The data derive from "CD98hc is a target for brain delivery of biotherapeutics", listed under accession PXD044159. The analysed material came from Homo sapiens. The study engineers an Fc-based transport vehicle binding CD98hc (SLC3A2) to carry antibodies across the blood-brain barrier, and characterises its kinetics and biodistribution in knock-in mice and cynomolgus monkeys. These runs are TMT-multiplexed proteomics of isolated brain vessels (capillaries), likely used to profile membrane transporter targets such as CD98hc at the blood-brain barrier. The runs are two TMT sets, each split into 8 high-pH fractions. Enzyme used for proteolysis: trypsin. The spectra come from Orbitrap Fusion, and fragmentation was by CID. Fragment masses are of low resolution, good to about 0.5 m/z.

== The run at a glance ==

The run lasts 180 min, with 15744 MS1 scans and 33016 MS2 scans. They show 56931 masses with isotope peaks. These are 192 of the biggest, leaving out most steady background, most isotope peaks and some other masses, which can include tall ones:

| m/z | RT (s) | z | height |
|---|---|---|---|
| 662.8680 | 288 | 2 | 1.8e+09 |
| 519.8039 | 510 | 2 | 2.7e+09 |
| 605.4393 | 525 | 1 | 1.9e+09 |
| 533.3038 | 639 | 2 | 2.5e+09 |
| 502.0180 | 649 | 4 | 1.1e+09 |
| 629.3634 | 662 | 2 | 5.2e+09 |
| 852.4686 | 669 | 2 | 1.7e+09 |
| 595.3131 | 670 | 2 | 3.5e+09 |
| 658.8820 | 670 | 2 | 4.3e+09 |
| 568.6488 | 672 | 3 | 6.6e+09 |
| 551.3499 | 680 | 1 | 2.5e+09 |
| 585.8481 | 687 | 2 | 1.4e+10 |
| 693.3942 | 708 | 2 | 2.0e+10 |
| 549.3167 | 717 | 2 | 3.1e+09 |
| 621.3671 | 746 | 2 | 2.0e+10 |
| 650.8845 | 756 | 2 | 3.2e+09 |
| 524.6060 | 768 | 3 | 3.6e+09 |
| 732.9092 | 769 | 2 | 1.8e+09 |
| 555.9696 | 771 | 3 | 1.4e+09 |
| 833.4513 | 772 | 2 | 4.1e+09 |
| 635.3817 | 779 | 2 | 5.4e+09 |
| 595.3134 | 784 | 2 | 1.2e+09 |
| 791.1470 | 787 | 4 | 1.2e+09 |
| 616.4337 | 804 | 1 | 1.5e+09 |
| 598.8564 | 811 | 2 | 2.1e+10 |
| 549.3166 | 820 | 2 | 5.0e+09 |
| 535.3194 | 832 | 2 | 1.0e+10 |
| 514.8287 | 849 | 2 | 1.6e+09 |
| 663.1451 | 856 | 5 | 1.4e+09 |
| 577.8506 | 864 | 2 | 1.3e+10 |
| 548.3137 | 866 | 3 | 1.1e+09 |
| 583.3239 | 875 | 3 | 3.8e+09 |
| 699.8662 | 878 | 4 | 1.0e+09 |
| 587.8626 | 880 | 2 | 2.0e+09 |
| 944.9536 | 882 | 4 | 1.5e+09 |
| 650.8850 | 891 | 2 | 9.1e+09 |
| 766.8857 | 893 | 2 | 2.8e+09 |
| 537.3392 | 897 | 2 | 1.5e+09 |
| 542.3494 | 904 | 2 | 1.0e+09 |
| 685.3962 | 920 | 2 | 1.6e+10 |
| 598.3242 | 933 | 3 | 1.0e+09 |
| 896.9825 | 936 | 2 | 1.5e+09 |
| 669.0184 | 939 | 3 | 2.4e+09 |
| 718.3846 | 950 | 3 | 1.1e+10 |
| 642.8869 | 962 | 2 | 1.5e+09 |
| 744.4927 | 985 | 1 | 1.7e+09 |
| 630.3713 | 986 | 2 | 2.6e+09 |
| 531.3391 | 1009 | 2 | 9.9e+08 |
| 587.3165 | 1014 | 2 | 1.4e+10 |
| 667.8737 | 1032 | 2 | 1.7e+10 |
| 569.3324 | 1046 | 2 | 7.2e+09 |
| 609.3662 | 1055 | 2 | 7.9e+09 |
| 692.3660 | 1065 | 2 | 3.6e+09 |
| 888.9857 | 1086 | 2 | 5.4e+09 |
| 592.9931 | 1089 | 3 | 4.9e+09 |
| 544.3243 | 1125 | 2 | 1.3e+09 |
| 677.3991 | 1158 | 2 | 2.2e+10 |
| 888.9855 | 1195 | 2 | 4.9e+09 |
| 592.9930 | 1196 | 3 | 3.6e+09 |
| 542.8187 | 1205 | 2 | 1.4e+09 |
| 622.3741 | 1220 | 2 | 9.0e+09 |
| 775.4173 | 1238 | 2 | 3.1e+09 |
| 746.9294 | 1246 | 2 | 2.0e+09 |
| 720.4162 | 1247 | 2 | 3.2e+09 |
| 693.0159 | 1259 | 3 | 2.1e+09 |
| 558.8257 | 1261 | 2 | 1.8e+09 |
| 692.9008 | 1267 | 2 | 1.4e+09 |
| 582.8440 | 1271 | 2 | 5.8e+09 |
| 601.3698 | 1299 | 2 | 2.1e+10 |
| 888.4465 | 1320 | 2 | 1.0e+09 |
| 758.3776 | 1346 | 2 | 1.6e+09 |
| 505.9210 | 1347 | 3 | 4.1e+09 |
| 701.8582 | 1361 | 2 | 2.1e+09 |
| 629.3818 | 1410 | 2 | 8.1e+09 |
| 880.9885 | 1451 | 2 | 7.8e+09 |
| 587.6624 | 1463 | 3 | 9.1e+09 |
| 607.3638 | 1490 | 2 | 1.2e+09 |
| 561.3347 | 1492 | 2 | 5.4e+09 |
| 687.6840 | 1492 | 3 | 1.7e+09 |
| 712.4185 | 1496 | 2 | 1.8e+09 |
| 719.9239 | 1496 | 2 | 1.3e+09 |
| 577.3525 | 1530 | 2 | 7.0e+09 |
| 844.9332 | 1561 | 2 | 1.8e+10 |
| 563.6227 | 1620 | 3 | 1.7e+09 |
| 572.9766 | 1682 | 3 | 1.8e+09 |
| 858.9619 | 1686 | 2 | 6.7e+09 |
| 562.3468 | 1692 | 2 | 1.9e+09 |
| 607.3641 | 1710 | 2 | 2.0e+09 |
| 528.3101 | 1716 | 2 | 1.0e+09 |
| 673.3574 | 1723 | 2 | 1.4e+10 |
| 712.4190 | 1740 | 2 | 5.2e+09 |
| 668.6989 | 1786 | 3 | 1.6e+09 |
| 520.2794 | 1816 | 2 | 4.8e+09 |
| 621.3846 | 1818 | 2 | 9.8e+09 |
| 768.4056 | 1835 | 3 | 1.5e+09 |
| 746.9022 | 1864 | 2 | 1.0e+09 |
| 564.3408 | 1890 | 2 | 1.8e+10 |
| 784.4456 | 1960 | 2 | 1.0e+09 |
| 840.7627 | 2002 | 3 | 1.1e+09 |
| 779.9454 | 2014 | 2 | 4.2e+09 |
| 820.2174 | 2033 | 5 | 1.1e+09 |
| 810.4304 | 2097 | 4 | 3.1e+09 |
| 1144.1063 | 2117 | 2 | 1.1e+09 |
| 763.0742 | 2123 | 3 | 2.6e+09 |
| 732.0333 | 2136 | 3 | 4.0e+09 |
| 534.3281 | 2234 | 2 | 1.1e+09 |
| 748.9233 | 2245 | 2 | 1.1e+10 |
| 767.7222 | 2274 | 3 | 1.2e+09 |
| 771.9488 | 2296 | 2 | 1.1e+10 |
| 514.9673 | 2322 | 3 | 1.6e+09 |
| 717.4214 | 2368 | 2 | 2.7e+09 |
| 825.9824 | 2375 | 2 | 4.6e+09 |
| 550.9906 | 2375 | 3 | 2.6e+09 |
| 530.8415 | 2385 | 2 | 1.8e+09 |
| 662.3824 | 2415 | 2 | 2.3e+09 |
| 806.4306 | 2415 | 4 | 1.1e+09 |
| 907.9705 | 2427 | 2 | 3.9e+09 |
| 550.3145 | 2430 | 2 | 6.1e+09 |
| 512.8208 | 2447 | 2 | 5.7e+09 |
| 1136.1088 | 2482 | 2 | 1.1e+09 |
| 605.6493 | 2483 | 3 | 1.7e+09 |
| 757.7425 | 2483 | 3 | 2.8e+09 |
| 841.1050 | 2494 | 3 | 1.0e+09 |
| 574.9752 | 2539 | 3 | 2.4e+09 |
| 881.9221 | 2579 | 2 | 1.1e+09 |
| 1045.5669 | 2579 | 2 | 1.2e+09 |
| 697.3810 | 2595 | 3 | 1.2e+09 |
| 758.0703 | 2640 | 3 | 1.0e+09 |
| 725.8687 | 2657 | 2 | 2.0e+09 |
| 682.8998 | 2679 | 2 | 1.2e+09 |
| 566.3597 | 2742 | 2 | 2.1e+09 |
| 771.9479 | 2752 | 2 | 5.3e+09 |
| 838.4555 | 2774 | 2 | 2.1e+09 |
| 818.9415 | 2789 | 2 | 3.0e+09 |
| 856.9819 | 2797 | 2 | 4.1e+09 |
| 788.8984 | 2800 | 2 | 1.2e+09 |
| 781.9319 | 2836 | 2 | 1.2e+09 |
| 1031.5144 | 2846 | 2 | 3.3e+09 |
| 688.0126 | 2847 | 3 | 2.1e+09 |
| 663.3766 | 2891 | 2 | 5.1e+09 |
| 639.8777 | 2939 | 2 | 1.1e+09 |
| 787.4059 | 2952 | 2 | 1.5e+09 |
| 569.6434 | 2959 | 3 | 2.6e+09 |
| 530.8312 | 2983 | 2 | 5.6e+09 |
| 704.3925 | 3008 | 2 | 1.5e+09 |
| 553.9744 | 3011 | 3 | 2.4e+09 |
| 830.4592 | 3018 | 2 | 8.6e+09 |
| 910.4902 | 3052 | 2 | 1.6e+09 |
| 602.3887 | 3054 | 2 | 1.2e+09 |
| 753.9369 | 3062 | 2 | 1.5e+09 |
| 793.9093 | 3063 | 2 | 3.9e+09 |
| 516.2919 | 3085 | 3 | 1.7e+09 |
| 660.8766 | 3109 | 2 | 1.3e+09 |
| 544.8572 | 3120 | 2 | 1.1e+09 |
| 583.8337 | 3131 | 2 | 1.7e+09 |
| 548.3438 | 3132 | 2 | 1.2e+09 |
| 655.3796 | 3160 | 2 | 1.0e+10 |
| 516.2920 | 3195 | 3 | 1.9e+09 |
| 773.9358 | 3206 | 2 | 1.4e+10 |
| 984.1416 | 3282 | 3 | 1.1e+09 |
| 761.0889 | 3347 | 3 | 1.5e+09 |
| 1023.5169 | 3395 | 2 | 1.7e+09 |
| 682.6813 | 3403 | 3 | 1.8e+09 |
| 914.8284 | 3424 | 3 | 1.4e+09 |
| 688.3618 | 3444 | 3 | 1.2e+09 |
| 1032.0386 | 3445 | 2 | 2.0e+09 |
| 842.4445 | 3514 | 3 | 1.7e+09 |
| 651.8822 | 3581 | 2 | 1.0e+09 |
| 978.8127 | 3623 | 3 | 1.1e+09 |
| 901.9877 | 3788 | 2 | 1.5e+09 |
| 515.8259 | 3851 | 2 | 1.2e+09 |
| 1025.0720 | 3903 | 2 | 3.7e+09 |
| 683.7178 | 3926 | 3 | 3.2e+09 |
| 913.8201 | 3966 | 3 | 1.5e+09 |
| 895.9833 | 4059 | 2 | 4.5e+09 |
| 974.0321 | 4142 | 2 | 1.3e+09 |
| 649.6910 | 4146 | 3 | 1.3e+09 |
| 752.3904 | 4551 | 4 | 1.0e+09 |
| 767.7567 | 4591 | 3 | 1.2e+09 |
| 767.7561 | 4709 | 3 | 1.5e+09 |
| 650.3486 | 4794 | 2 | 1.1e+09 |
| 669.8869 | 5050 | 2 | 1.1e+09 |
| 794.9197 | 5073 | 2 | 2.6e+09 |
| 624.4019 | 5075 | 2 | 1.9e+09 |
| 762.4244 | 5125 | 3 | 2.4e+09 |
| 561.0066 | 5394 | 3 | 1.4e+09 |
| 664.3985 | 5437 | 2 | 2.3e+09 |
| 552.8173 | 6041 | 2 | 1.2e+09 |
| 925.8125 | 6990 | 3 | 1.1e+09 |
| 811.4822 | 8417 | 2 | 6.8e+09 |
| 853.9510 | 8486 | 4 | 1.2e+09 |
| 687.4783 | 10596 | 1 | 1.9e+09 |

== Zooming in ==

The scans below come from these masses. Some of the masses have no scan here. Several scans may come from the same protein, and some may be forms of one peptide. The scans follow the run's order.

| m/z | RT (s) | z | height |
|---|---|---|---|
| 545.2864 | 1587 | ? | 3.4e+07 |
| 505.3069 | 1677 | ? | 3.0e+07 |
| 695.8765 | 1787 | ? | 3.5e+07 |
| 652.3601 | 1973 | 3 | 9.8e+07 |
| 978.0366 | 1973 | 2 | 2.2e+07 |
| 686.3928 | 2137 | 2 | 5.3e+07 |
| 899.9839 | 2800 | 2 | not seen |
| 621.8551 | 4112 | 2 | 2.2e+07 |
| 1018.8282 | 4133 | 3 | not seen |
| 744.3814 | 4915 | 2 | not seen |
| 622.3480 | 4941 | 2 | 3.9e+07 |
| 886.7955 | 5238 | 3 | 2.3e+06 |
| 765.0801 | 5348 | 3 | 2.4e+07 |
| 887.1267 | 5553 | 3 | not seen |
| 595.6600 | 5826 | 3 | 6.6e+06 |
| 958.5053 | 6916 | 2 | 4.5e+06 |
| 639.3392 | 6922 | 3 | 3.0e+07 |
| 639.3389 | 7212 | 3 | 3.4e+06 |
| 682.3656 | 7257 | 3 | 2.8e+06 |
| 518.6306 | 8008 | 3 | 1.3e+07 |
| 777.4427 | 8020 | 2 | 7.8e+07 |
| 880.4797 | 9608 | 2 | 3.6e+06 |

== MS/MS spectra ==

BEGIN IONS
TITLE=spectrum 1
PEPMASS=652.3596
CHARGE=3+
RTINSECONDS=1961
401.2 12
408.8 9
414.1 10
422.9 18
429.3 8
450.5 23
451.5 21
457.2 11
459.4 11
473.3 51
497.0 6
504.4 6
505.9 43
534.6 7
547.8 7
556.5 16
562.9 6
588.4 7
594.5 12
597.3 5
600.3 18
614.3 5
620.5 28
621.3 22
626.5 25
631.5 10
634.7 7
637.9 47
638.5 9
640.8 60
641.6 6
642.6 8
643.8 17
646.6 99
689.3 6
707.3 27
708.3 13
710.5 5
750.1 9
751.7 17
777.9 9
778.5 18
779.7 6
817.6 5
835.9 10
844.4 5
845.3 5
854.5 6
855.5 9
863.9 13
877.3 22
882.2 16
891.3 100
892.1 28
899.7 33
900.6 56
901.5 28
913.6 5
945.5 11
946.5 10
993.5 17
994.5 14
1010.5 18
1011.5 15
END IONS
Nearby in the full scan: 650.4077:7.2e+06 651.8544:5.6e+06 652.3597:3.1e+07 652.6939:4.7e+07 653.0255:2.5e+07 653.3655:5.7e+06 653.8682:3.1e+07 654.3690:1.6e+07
Assignments: 401.2 (y3); 614.3 (y5); 913.6 (y8); 1010.5 (y9); 505.9 (y9^2+); 556.5 (y10^2+); 750.1 (y13^2+); 620.5 (b4); 707.3 (b5); 844.4 (b6); 422.9 (b6^2+); 945.5 (b7); 473.3 (b7^2+); 777.9 (b13^2+); 891.3 (b15^2+); 597.3 (y5-NH3); 689.3 (b5-H2O); 429.3 (a3); 457.2 (b3 or y8^2+); 646.6 (parent-H2O^3+); 708.3 (b5 13C)
What it could be:
* (tmt)-GGIYSHTPVSLGRPER (near certain)
From: Tubulointerstitial nephritis antigen-like (TINAGL1, Q9GZM7)

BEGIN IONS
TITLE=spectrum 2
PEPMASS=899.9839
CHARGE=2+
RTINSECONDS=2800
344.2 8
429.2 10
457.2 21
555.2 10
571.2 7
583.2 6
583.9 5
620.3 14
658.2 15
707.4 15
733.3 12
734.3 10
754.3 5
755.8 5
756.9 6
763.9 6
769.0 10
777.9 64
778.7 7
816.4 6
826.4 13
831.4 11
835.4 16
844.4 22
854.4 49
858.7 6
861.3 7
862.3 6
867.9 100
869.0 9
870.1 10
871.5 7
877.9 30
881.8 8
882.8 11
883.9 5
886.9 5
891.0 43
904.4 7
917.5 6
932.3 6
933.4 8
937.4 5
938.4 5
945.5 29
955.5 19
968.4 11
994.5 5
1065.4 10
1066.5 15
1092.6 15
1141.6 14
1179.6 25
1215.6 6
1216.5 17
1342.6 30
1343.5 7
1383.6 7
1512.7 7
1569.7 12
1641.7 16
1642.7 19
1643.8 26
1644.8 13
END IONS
Against scan 1, the neutral mass is about 156.10 Da lighter. The peaks in common include that scan's b4, b5, b6, b7 and b13^2+. Shifted by that mass: that scan's y9 to 854.4 (y8 here).
Assignments: 658.2 (y6); 854.4 (y8); 955.5 (y9); 1092.6 (y10); 1179.6 (y11); 1342.6 (y12); 1512.7 (y14); 756.9 (y14^2+); 344.2 (b2); 457.2 (b3); 620.3 (b4); 707.4 (b5); 844.4 (b6); 945.5 (b7); 1141.6 (b9); 777.9 (b13^2+); 937.4 (y9-H2O); 826.4 (b6-H2O); 429.2 (a3); 816.4 (a6); 917.5 (a7); 891.0 (parent-H2O^2+); 1343.5 (y12 13C)
What it could be:
* (tmt)-GGIYSHTPVSLGRPE (near certain)
From: Tubulointerstitial nephritis antigen-like (TINAGL1, Q9GZM7)

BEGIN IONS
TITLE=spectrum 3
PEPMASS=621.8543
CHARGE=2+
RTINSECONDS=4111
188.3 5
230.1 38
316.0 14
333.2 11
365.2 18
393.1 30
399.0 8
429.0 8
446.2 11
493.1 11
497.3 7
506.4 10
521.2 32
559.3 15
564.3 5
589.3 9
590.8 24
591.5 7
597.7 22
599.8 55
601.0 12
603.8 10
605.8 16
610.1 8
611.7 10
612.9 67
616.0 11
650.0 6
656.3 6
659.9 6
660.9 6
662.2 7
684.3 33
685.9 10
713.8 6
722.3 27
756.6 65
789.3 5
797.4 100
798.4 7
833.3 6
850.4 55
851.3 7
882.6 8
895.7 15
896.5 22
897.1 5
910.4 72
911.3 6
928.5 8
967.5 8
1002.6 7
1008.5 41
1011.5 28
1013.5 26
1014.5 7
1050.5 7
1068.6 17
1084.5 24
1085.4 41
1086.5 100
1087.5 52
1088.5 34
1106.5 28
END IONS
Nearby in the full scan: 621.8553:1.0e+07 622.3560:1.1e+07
Assignments: 333.2 (y3); 446.2 (y4); 559.3 (y5); 722.3 (y6); 850.4 (y7); 393.1 (b1); 521.2 (b2); 684.3 (b3); 797.4 (b4); 910.4 (b5); 1011.5 (b6); 1068.6 (b7); 316.0 (y3-NH3); 833.3 (y7-NH3); 1050.5 (b7-H2O); 365.2 (a1); 493.1 (a2); 656.3 (a3); 612.9 (parent-H2O^2+); 798.4 (b4 13C); 851.3 (y7 13C); 911.3 (b5 13C)
What it could be:
* (tmt)-YQYLLTGR (near certain)
From: Metalloproteinase inhibitor 3 (TIMP3, P35625)

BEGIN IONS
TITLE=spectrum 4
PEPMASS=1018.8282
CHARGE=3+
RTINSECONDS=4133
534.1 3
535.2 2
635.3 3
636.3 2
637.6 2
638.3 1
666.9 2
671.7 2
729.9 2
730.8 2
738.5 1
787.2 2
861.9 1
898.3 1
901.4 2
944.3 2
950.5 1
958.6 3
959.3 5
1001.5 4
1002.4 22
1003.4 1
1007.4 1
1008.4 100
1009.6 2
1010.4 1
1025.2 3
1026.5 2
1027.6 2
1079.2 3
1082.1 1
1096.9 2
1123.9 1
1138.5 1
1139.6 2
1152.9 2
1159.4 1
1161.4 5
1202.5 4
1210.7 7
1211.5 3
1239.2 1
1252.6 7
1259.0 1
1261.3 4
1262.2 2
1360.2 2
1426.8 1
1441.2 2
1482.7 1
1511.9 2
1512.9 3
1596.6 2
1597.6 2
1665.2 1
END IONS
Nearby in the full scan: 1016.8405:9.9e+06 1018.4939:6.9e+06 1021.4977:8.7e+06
Assignments: 534.1 (y4); 635.3 (y5); 1025.2 (y8); 1079.2 (y18^2+); 959.3 (b15^2+); 1161.4 (b18^2+); 1210.7 (b19^2+); 1261.3 (b20^2+); 1008.4 (y8-NH3); 1009.6 (y8-NH3 13C)
What it could be:
* (tmt)-QATAHC(cam)PNSYVNNN(deam)DIYQVTPVYR (long shot)
* (tmt)-QATAHC(cam)PNSYVNN(deam)NDIYQVTPVYR (long shot)
* (tmt)-QATAHC(cam)PNSYVNNNDIYQ(deam)VTPVYR (long shot)
* (tmt)-QATAHC(cam)PNSYVN(deam)NNDIYQVTPVYR (long shot)
From: Tubulointerstitial nephritis antigen-like (TINAGL1, Q9GZM7), if the peptide is right

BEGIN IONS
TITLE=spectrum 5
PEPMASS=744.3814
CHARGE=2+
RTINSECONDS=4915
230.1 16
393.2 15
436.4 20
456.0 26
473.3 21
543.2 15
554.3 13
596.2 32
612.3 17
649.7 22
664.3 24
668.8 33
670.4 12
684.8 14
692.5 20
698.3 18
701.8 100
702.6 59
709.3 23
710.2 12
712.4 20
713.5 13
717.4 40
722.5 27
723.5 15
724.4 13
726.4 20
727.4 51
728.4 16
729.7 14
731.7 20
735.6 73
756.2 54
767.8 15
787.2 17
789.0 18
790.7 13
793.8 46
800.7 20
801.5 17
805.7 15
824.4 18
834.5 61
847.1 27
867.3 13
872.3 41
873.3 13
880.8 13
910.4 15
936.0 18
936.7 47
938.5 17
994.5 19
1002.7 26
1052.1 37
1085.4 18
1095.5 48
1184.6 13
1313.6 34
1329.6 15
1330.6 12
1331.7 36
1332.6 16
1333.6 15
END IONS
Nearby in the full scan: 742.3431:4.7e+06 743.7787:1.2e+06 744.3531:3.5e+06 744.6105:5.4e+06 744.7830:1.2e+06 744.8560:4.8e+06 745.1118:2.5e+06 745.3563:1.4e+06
Assignments: 994.5 (y8); 1095.5 (y9); 393.2 (b1); 938.5 (b6); 1085.4 (b7); 1184.6 (b8); 1313.6 (b9); 664.3 (y5 or b4); 824.4 (y6 or b5); 735.6 (parent-H2O^2+)
What it could be:
* (tmt)-YTGLC(cam)NFVER (very likely)
From: Metalloproteinase inhibitor 3 (TIMP3, P35625)

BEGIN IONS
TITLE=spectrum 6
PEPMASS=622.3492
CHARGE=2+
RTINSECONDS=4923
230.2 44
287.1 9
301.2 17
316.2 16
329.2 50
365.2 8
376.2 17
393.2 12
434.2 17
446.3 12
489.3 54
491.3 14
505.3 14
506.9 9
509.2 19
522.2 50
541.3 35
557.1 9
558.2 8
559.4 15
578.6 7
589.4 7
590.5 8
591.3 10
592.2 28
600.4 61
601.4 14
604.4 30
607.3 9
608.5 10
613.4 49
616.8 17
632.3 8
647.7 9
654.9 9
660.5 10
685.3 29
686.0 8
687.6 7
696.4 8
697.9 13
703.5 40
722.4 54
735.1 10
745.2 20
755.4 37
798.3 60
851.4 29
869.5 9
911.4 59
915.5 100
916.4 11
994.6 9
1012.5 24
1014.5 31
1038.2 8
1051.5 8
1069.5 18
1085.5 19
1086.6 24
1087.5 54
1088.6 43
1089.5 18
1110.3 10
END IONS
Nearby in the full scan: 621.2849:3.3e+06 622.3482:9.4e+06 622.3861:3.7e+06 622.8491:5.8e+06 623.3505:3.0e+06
Relative to scan 3, this peptide measures about 0.99 Da heavier. Shared peaks include scan 3's b1, y4, y5 and y6.
Assignments: 446.3 (y4); 559.4 (y5); 722.4 (y6); 851.4 (y7); 393.2 (b1); 522.2 (b2); 685.3 (b3); 798.3 (b4); 911.4 (b5); 1012.5 (b6); 1069.5 (b7); 994.6 (b6-H2O); 1051.5 (b7-H2O); 365.2 (a1); 613.4 (parent-H2O^2+)
What it could be:
* (tmt)-YQ(deam)YLLTGR (near certain)
From: Metalloproteinase inhibitor 3 (TIMP3, P35625)

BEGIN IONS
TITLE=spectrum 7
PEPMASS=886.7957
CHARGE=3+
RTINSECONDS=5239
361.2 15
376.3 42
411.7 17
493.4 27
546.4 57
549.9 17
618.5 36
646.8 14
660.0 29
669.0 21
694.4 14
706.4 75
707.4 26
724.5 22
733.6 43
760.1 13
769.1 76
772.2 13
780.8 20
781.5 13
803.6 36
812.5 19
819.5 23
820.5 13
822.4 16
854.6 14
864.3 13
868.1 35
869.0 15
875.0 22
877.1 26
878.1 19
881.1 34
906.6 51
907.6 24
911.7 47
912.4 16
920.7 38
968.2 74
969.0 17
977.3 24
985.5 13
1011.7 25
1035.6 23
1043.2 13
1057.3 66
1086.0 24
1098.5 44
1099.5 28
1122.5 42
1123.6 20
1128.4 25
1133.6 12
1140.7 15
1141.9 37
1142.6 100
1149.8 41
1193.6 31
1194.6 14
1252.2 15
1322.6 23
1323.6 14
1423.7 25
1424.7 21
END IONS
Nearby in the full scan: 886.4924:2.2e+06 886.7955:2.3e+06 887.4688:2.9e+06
Assignments: 376.3 (y1); 546.4 (y3); 706.4 (y4); 819.5 (y5); 906.6 (y6); 1035.6 (y7); 1122.5 (y8); 1193.6 (y9); 1322.6 (y10); 1423.7 (y11); 780.8 (y12^2+); 1149.8 (y18^2+); 361.2 (b1); 694.4 (b4); 822.4 (b5); 411.7 (b5^2+); 985.5 (b6); 493.4 (b6^2+); 1098.5 (b7); 549.9 (b7^2+); 618.5 (b8^2+); 669.0 (b9^2+); 733.6 (b10^2+); 769.1 (b11^2+); 812.5 (b12^2+); 877.1 (b13^2+); 920.7 (b14^2+); 977.3 (b15^2+); 1057.3 (b16^2+); 1141.9 (b18^2+); 1140.7 (y18-H2O^2+); 660.0 (b9-H2O^2+); 760.1 (b11-H2O^2+); 803.6 (b12-H2O^2+); 868.1 (b13-H2O^2+); 881.1 (parent-H2O^3+); 707.4 (y4 13C); 820.5 (y5 13C); 907.6 (y6 13C); 1099.5 (b7 13C); 1123.6 (y8 13C); 1194.6 (y9 13C); 1323.6 (y10 13C); 1424.7 (y11 13C)
What it could be:
* (tmt)-MPHVQYIHTEASESLC(cam)GLK(tmt) (near certain)
From: Metalloproteinase inhibitor 3 (TIMP3, P35625)

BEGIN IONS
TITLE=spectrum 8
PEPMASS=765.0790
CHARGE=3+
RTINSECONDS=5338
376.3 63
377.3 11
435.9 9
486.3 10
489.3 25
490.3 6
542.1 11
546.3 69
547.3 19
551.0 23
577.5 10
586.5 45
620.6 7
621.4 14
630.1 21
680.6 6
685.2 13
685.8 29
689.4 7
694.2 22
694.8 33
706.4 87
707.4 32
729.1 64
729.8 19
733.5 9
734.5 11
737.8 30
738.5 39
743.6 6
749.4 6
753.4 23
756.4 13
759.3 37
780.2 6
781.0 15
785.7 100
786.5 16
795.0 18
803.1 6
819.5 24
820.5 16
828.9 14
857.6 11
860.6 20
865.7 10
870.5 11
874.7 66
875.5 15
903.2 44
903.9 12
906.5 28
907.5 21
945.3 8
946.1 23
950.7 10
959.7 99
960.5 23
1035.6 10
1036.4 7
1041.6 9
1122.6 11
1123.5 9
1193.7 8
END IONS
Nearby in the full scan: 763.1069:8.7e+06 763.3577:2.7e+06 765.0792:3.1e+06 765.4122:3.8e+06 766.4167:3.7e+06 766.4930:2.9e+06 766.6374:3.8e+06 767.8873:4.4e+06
Against scan 7, this peptide measures about 365.15 Da lighter. The peaks in common include scan 7's y3, y4, y5, y6, y7, y8, y9 and y12^2+. Moved by the same mass, divided by the ion's charge: that scan's b7 to 733.5 (b4 here), b8^2+ to 435.9 (b5^2+ here), b9^2+ to 486.3 (b6^2+ here), b10^2+ to 551.0 (b7^2+ here), b11^2+ to 586.5 (b8^2+ here).
Assignments: 376.3 (y1); 489.3 (y2); 546.3 (y3); 706.4 (y4); 819.5 (y5); 906.5 (y6); 1035.6 (y7); 1122.6 (y8); 1193.7 (y9); 781.0 (y12^2+); 733.5 (b4); 870.5 (b5); 435.9 (b5^2+); 486.3 (b6^2+); 551.0 (b7^2+); 586.5 (b8^2+); 630.1 (b9^2+); 694.8 (b10^2+); 737.8 (b11^2+); 874.7 (b13^2+); 903.2 (b14^2+); 959.7 (b15^2+); 689.4 (y4-NH3); 729.1 (b11-H2O^2+); 759.3 (parent-H2O^3+); 377.3 (y1 13C); 490.3 (y2 13C); 547.3 (y3 13C); 707.4 (y4 13C); 820.5 (y5 13C); 907.5 (y6 13C); 1036.4 (y7 13C); 1123.5 (y8 13C)
What it could be:
* (tmt)-VQYIHTEASESLC(cam)GLK(tmt) (near certain)
From: Metalloproteinase inhibitor 3 (TIMP3, P35625)

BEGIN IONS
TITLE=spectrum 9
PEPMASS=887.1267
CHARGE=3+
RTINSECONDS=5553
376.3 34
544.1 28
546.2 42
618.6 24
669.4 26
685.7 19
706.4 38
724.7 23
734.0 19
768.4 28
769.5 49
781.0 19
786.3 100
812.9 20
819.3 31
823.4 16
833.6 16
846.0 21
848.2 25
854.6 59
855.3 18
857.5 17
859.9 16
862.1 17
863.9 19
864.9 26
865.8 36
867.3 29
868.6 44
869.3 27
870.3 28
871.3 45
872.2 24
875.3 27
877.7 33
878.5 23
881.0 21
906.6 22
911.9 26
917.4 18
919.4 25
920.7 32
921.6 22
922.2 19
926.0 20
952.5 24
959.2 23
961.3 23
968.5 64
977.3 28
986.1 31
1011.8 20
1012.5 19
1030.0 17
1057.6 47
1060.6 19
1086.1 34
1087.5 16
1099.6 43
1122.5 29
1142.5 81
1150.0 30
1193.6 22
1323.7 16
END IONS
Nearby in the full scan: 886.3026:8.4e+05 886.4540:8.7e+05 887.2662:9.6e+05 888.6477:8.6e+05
Against scan 7, this peptide measures about 0.99 Da heavier. The peaks in common include that scan's y3, y4, y5, y6, y8, y9, y12^2+ and y18^2+.
Assignments: 376.3 (y1); 546.2 (y3); 706.4 (y4); 819.3 (y5); 906.6 (y6); 1122.5 (y8); 1193.6 (y9); 781.0 (y12^2+); 919.4 (y14^2+); 1150.0 (y18^2+); 823.4 (b5); 1099.6 (b7); 669.4 (b9^2+); 734.0 (b10^2+); 769.5 (b11^2+); 812.9 (b12^2+); 877.7 (b13^2+); 920.7 (b14^2+); 977.3 (b15^2+); 1057.6 (b16^2+); 1086.1 (b17^2+); 1142.5 (b18^2+); 911.9 (b14-H2O^2+); 968.5 (b6-H2O or b15-H2O^2+)
What it could be:
* (tmt)-MPHVQ(deam)YIHTEASESLC(cam)GLK(tmt) (very likely)
From: Metalloproteinase inhibitor 3 (TIMP3, P35625)

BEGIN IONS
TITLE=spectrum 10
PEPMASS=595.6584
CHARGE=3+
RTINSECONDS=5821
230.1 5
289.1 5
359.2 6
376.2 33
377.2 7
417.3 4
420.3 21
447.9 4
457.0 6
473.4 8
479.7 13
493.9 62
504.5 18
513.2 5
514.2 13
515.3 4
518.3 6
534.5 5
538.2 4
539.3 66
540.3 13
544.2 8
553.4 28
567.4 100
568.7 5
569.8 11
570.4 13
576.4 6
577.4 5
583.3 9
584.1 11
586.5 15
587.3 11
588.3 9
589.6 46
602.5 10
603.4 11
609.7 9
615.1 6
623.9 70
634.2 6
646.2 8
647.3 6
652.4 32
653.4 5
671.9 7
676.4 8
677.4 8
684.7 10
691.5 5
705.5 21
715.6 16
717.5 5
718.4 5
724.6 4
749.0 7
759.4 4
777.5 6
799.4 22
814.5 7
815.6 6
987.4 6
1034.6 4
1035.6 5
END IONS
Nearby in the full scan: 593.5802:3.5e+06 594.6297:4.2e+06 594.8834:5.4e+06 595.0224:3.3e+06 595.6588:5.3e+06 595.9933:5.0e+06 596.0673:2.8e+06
Assignments: 376.2 (y1); 539.3 (y2); 652.4 (y3); 799.4 (y4); 359.2 (b1); 420.3 (b5^2+); 493.9 (b6^2+); 623.9 (b8^2+); 705.5 (b9^2+); 567.4 (a3 or b7^2+); 589.6 (parent-H2O^3+); 377.2 (y1 13C); 540.3 (y2 13C); 653.4 (y3 13C)
What it could be:
* (tmt)-EVHEDFFLYK(tmt) (near certain)
From: Tubulointerstitial nephritis antigen-like (TINAGL1, Q9GZM7)

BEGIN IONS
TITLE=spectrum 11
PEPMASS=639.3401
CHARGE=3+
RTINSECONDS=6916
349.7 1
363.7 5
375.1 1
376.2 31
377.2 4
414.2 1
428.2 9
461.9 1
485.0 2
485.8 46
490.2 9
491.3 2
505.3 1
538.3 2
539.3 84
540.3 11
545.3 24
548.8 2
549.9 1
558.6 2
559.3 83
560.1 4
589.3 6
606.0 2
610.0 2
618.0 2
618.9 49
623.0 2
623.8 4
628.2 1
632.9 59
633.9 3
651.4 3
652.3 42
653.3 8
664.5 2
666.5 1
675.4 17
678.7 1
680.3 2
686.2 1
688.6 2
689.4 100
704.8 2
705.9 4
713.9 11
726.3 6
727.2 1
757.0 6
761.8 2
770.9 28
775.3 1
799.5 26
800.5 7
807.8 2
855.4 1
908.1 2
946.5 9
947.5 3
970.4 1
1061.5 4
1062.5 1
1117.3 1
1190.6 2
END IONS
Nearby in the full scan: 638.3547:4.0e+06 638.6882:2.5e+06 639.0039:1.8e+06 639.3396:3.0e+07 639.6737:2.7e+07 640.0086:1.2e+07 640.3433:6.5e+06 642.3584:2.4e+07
Compared with scan 10, this peptide measures about 131.05 Da heavier. Recurring here: scan 10's y1, y2, y3 and y4. Moved by the same mass, divided by the ion's charge: scan 10's b1 to 490.2 (b2 here), b5^2+ to 485.8 (b6^2+ here), b6^2+ to 559.3 (b7^2+ here), b8^2+ to 689.4 (b9^2+ here), b9^2+ to 770.9 (b10^2+ here).
Assignments: 376.2 (y1); 539.3 (y2); 652.3 (y3); 799.5 (y4); 946.5 (y5); 1061.5 (y6); 1190.6 (y7); 713.9 (y9^2+); 490.2 (b2); 589.3 (b3); 726.3 (b4); 363.7 (b4^2+); 855.4 (b5); 428.2 (b5^2+); 970.4 (b6); 485.8 (b6^2+); 559.3 (b7^2+); 632.9 (b8^2+); 689.4 (b9^2+); 770.9 (b10^2+); 623.8 (b8-H2O^2+); 680.3 (b9-H2O^2+); 377.2 (y1 13C); 491.3 (b2 13C); 540.3 (y2 13C); 653.3 (y3 13C); 727.2 (b4 13C); 800.5 (y4 13C); 947.5 (y5 13C); 1062.5 (y6 13C)
What it could be:
* (tmt)-MEVHEDFFLYK(tmt) (near certain)
From: Tubulointerstitial nephritis antigen-like (TINAGL1, Q9GZM7)

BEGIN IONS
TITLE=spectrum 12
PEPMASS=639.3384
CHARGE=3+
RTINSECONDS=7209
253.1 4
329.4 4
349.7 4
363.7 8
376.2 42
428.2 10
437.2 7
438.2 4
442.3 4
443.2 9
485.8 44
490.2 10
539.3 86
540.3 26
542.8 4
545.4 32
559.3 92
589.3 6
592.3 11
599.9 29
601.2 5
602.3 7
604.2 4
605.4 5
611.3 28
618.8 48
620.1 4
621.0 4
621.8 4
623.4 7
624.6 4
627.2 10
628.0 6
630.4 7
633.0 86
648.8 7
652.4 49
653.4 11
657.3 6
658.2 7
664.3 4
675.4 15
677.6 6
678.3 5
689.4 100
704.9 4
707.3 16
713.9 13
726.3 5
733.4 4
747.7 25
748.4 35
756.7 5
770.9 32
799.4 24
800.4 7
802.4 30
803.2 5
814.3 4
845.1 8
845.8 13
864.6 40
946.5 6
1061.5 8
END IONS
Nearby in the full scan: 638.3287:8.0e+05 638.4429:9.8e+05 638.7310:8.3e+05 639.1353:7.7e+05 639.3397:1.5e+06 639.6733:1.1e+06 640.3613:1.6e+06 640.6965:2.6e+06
Same precursor as scan 11, but 5 min later. The peaks in common include scan 11's b10^2+, y1, y2, y3, y4, y5, y6 and y9^2+.
Assignments: 376.2 (y1); 539.3 (y2); 652.4 (y3); 799.4 (y4); 946.5 (y5); 1061.5 (y6); 664.3 (y8^2+); 443.2 (y8^3+); 713.9 (y9^2+); 490.2 (b2); 589.3 (b3); 726.3 (b4); 363.7 (b4^2+); 428.2 (b5^2+); 485.8 (b6^2+); 559.3 (b7^2+); 633.0 (b8^2+); 689.4 (b9^2+); 770.9 (b10^2+); 540.3 (y2 13C); 653.4 (y3 13C); 800.4 (y4 13C)
What it could be:
* (tmt)-MEVHEDFFLYK(tmt) (near certain)
From: Tubulointerstitial nephritis antigen-like (TINAGL1, Q9GZM7)

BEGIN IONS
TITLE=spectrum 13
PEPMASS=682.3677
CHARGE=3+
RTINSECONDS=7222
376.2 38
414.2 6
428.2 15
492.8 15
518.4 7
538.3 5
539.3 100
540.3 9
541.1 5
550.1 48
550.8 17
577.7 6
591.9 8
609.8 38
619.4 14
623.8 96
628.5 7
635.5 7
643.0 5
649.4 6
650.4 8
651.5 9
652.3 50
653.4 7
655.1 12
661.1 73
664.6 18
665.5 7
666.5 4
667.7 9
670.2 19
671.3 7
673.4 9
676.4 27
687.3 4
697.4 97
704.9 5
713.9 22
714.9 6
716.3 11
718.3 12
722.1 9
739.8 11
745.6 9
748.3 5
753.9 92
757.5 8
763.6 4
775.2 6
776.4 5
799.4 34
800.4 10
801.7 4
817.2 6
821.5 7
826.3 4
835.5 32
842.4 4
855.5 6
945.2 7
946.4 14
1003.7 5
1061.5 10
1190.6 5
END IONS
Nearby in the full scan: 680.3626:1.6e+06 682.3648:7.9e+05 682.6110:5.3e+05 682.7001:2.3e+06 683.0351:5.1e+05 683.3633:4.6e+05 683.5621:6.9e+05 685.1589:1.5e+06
Compared with scan 11, the neutral mass is about 129.08 Da heavier. The peaks in common include scan 11's y1, y2, y3, y4, y5, y6, y7 and y9^2+. Shifted by that mass, divided by the ion's charge: scan 11's b2 to 619.4 (b3 here), b3 to 718.3 (b4 here), b4 to 855.5 (b5 here), b4^2+ to 428.2 (b5^2+ here), b5^2+ to 492.8 (b6^2+ here).
Assignments: 376.2 (y1); 539.3 (y2); 652.3 (y3); 799.4 (y4); 946.4 (y5); 1061.5 (y6); 1190.6 (y7); 664.6 (y8^2+); 713.9 (y9^2+); 619.4 (b3); 718.3 (b4); 855.5 (b5); 428.2 (b5^2+); 492.8 (b6^2+); 550.1 (b7^2+); 623.8 (b8^2+); 697.4 (b9^2+); 753.9 (b10^2+); 835.5 (b11^2+); 826.3 (b11-H2O^2+); 676.4 (parent-H2O^3+); 540.3 (y2 13C); 653.4 (y3 13C); 800.4 (y4 13C)
What it could be:
* (tmt)-LM(ox)EVHEDFFLYK(tmt) (near certain)
From: Tubulointerstitial nephritis antigen-like (TINAGL1, Q9GZM7)

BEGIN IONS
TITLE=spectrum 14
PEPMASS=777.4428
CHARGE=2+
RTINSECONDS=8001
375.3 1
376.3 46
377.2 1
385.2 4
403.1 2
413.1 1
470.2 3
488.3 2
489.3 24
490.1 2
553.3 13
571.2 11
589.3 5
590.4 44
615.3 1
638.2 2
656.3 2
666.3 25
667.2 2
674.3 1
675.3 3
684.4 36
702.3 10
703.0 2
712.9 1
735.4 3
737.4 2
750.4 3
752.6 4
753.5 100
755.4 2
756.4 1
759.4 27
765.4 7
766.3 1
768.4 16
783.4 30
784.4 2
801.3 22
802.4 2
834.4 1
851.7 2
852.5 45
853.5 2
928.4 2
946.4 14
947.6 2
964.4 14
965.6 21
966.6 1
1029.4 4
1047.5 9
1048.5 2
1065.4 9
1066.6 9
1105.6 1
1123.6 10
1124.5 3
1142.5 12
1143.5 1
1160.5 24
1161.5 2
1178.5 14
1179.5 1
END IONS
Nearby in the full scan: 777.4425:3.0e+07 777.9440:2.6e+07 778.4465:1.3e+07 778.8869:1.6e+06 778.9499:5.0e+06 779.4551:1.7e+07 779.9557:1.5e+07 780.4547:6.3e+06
Assignments: 376.3 (y1); 489.3 (y2); 590.4 (y3); 753.5 (y4); 852.5 (y5); 965.6 (y6); 1066.6 (y7); 1123.6 (y8); 684.4 (y10^2+); 488.3 (b5); 589.3 (b6); 702.3 (b7); 801.3 (b8); 964.4 (b9); 1065.4 (b10); 1178.5 (b11); 735.4 (y4-H2O); 553.3 (y8-H2O^2+); 675.3 (y10-H2O^2+); 470.2 (b5-H2O); 571.2 (b6-H2O); 783.4 (b8-H2O); 946.4 (b9-H2O); 1047.5 (b10-H2O); 1160.5 (b11-H2O); 768.4 (parent-H2O^2+); 377.2 (y1 13C); 784.4 (b8-H2O 13C); 802.4 (b8 13C); 853.5 (y5 13C); 966.6 (y6 13C); 1124.5 (y8 13C); 1161.5 (b11-H2O 13C); 1179.5 (b11 13C)
What it could be:
* EGPFGTLVYTIK(tmt) (near certain)
From: Metalloproteinase inhibitor 3 (TIMP3, P35625)

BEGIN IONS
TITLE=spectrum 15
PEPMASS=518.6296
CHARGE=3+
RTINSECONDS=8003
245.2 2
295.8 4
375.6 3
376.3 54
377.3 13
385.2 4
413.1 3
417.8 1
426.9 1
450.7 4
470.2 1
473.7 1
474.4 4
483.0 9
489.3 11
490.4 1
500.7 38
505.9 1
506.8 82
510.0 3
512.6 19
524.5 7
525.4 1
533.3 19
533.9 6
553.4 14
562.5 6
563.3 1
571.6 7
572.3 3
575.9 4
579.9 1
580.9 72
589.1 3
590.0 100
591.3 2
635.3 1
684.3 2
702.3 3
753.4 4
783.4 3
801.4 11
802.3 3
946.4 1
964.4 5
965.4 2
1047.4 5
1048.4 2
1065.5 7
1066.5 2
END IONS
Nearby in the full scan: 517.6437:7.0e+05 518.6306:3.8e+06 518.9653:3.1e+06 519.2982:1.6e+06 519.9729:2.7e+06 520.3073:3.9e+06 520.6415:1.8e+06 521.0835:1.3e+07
The same neutral mass as scan 14, in a different charge state and at about the same time. The peaks in common include that scan's b6, b7, b8, b9, b10, y1, y2 and y4.
Assignments: 376.3 (y1); 489.3 (y2); 245.2 (y2^2+); 295.8 (y3^2+); 753.4 (y4); 533.9 (y7^2+); 562.5 (y8^2+); 589.1 (b6); 702.3 (b7); 801.4 (b8); 964.4 (b9); 1065.5 (b10); 533.3 (b10^2+); 590.0 (b11^2+); 572.3 (y3-H2O); 553.4 (y8-H2O^2+); 413.1 (b4-H2O); 783.4 (b8-H2O); 1047.4 (b10-H2O); 580.9 (b11-H2O^2+); 483.0 (b9^2+ or y6^2+); 512.6 (parent-H2O^3+); 377.3 (y1 13C); 490.4 (y2 13C); 802.3 (b8 13C); 965.4 (b9 13C); 1048.4 (b10-H2O 13C); 1066.5 (b10 13C)
What it could be:
* EGPFGTLVYTIK(tmt) (near certain)
From: Metalloproteinase inhibitor 3 (TIMP3, P35625)

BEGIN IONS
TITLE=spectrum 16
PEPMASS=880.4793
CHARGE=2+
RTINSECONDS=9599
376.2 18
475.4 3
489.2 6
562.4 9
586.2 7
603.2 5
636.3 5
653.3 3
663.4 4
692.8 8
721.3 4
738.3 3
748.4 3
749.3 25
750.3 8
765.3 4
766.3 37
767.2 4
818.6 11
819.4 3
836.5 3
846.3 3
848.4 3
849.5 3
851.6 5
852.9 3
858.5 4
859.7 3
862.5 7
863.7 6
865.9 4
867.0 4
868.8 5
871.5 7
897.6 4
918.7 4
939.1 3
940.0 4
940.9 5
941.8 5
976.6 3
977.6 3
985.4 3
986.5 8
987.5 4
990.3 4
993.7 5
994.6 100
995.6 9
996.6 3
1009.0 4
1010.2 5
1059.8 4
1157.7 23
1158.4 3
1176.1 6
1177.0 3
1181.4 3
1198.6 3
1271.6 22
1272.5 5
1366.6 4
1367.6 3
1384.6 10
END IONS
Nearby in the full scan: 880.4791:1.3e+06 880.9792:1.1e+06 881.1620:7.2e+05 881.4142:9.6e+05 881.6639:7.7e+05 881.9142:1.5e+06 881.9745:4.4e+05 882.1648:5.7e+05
Assignments: 475.4 (y2); 562.4 (y3); 663.4 (y4); 897.6 (y6); 994.6 (y7); 1157.7 (y8); 1271.6 (y9); 636.3 (y9^2+); 692.8 (y10^2+); 489.2 (b4); 603.2 (b5); 766.3 (b6); 1198.6 (b10); 976.6 (y7-H2O); 586.2 (b5-NH3); 748.4 (b6-H2O); 749.3 (b6-NH3); 846.3 (b7-NH3); 1181.4 (b10-NH3); 738.3 (a6); 376.2 (b3 or y1); 1384.6 (b12 or y10); 767.2 (b6 13C); 995.6 (y7 13C); 1272.5 (y9 13C)
What it could be:
* DFLLNYPFSTSVK(tmt) (near certain)
From: Serine protease 23 (PRSS23, O95084)

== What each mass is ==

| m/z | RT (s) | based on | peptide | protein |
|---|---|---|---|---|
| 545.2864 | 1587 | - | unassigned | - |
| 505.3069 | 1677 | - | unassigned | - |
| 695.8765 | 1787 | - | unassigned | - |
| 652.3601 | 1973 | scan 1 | (tmt)-GGIYSHTPVSLGRPER | TINAGL1 |
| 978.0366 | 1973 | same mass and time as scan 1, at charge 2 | (tmt)-GGIYSHTPVSLGRPER | TINAGL1 |
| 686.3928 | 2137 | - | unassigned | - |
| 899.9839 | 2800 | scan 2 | (tmt)-GGIYSHTPVSLGRPE | TINAGL1 |
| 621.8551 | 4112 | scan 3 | (tmt)-YQYLLTGR | TIMP3 |
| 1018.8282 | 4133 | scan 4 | (tmt)-QATAHC(cam)PNSYVNNN(deam)DIYQVTPVYR (only a guess) | TINAGL1, if the peptide is right |
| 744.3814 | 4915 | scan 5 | (tmt)-YTGLC(cam)NFVER | TIMP3 |
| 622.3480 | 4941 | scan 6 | (tmt)-YQ(deam)YLLTGR | TIMP3 |
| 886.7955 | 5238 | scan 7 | (tmt)-MPHVQYIHTEASESLC(cam)GLK(tmt) | TIMP3 |
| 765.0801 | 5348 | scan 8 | (tmt)-VQYIHTEASESLC(cam)GLK(tmt) | TIMP3 |
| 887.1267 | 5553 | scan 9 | (tmt)-MPHVQ(deam)YIHTEASESLC(cam)GLK(tmt) | TIMP3 |
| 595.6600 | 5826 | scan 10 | (tmt)-EVHEDFFLYK(tmt) | TINAGL1 |
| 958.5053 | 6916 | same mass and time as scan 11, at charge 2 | (tmt)-MEVHEDFFLYK(tmt) | TINAGL1 |
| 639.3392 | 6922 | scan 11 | (tmt)-MEVHEDFFLYK(tmt) | TINAGL1 |
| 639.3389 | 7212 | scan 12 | (tmt)-MEVHEDFFLYK(tmt) | TINAGL1 |
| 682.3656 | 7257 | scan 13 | (tmt)-LM(ox)EVHEDFFLYK(tmt) | TINAGL1 |
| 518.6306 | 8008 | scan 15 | EGPFGTLVYTIK(tmt) | TIMP3 |
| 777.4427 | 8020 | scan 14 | EGPFGTLVYTIK(tmt) | TIMP3 |
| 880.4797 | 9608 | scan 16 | DFLLNYPFSTSVK(tmt) | PRSS23 |

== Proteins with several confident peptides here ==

- Scans 1, 2, 10, 11, 12 and 13: 5 peptides of Tubulointerstitial nephritis antigen-like (TINAGL1, Q9GZM7). These scans cover residues 366-393 of its 467 residues. Scan 4 may belong here too.
- Scans 3, 5, 6, 7, 8, 9, 14 and 15: 5 peptides of Metalloproteinase inhibitor 3 (TIMP3, P35625). These scans cover residues 54-65, 76-94, 100-107 and 114-123 of its 211 residues.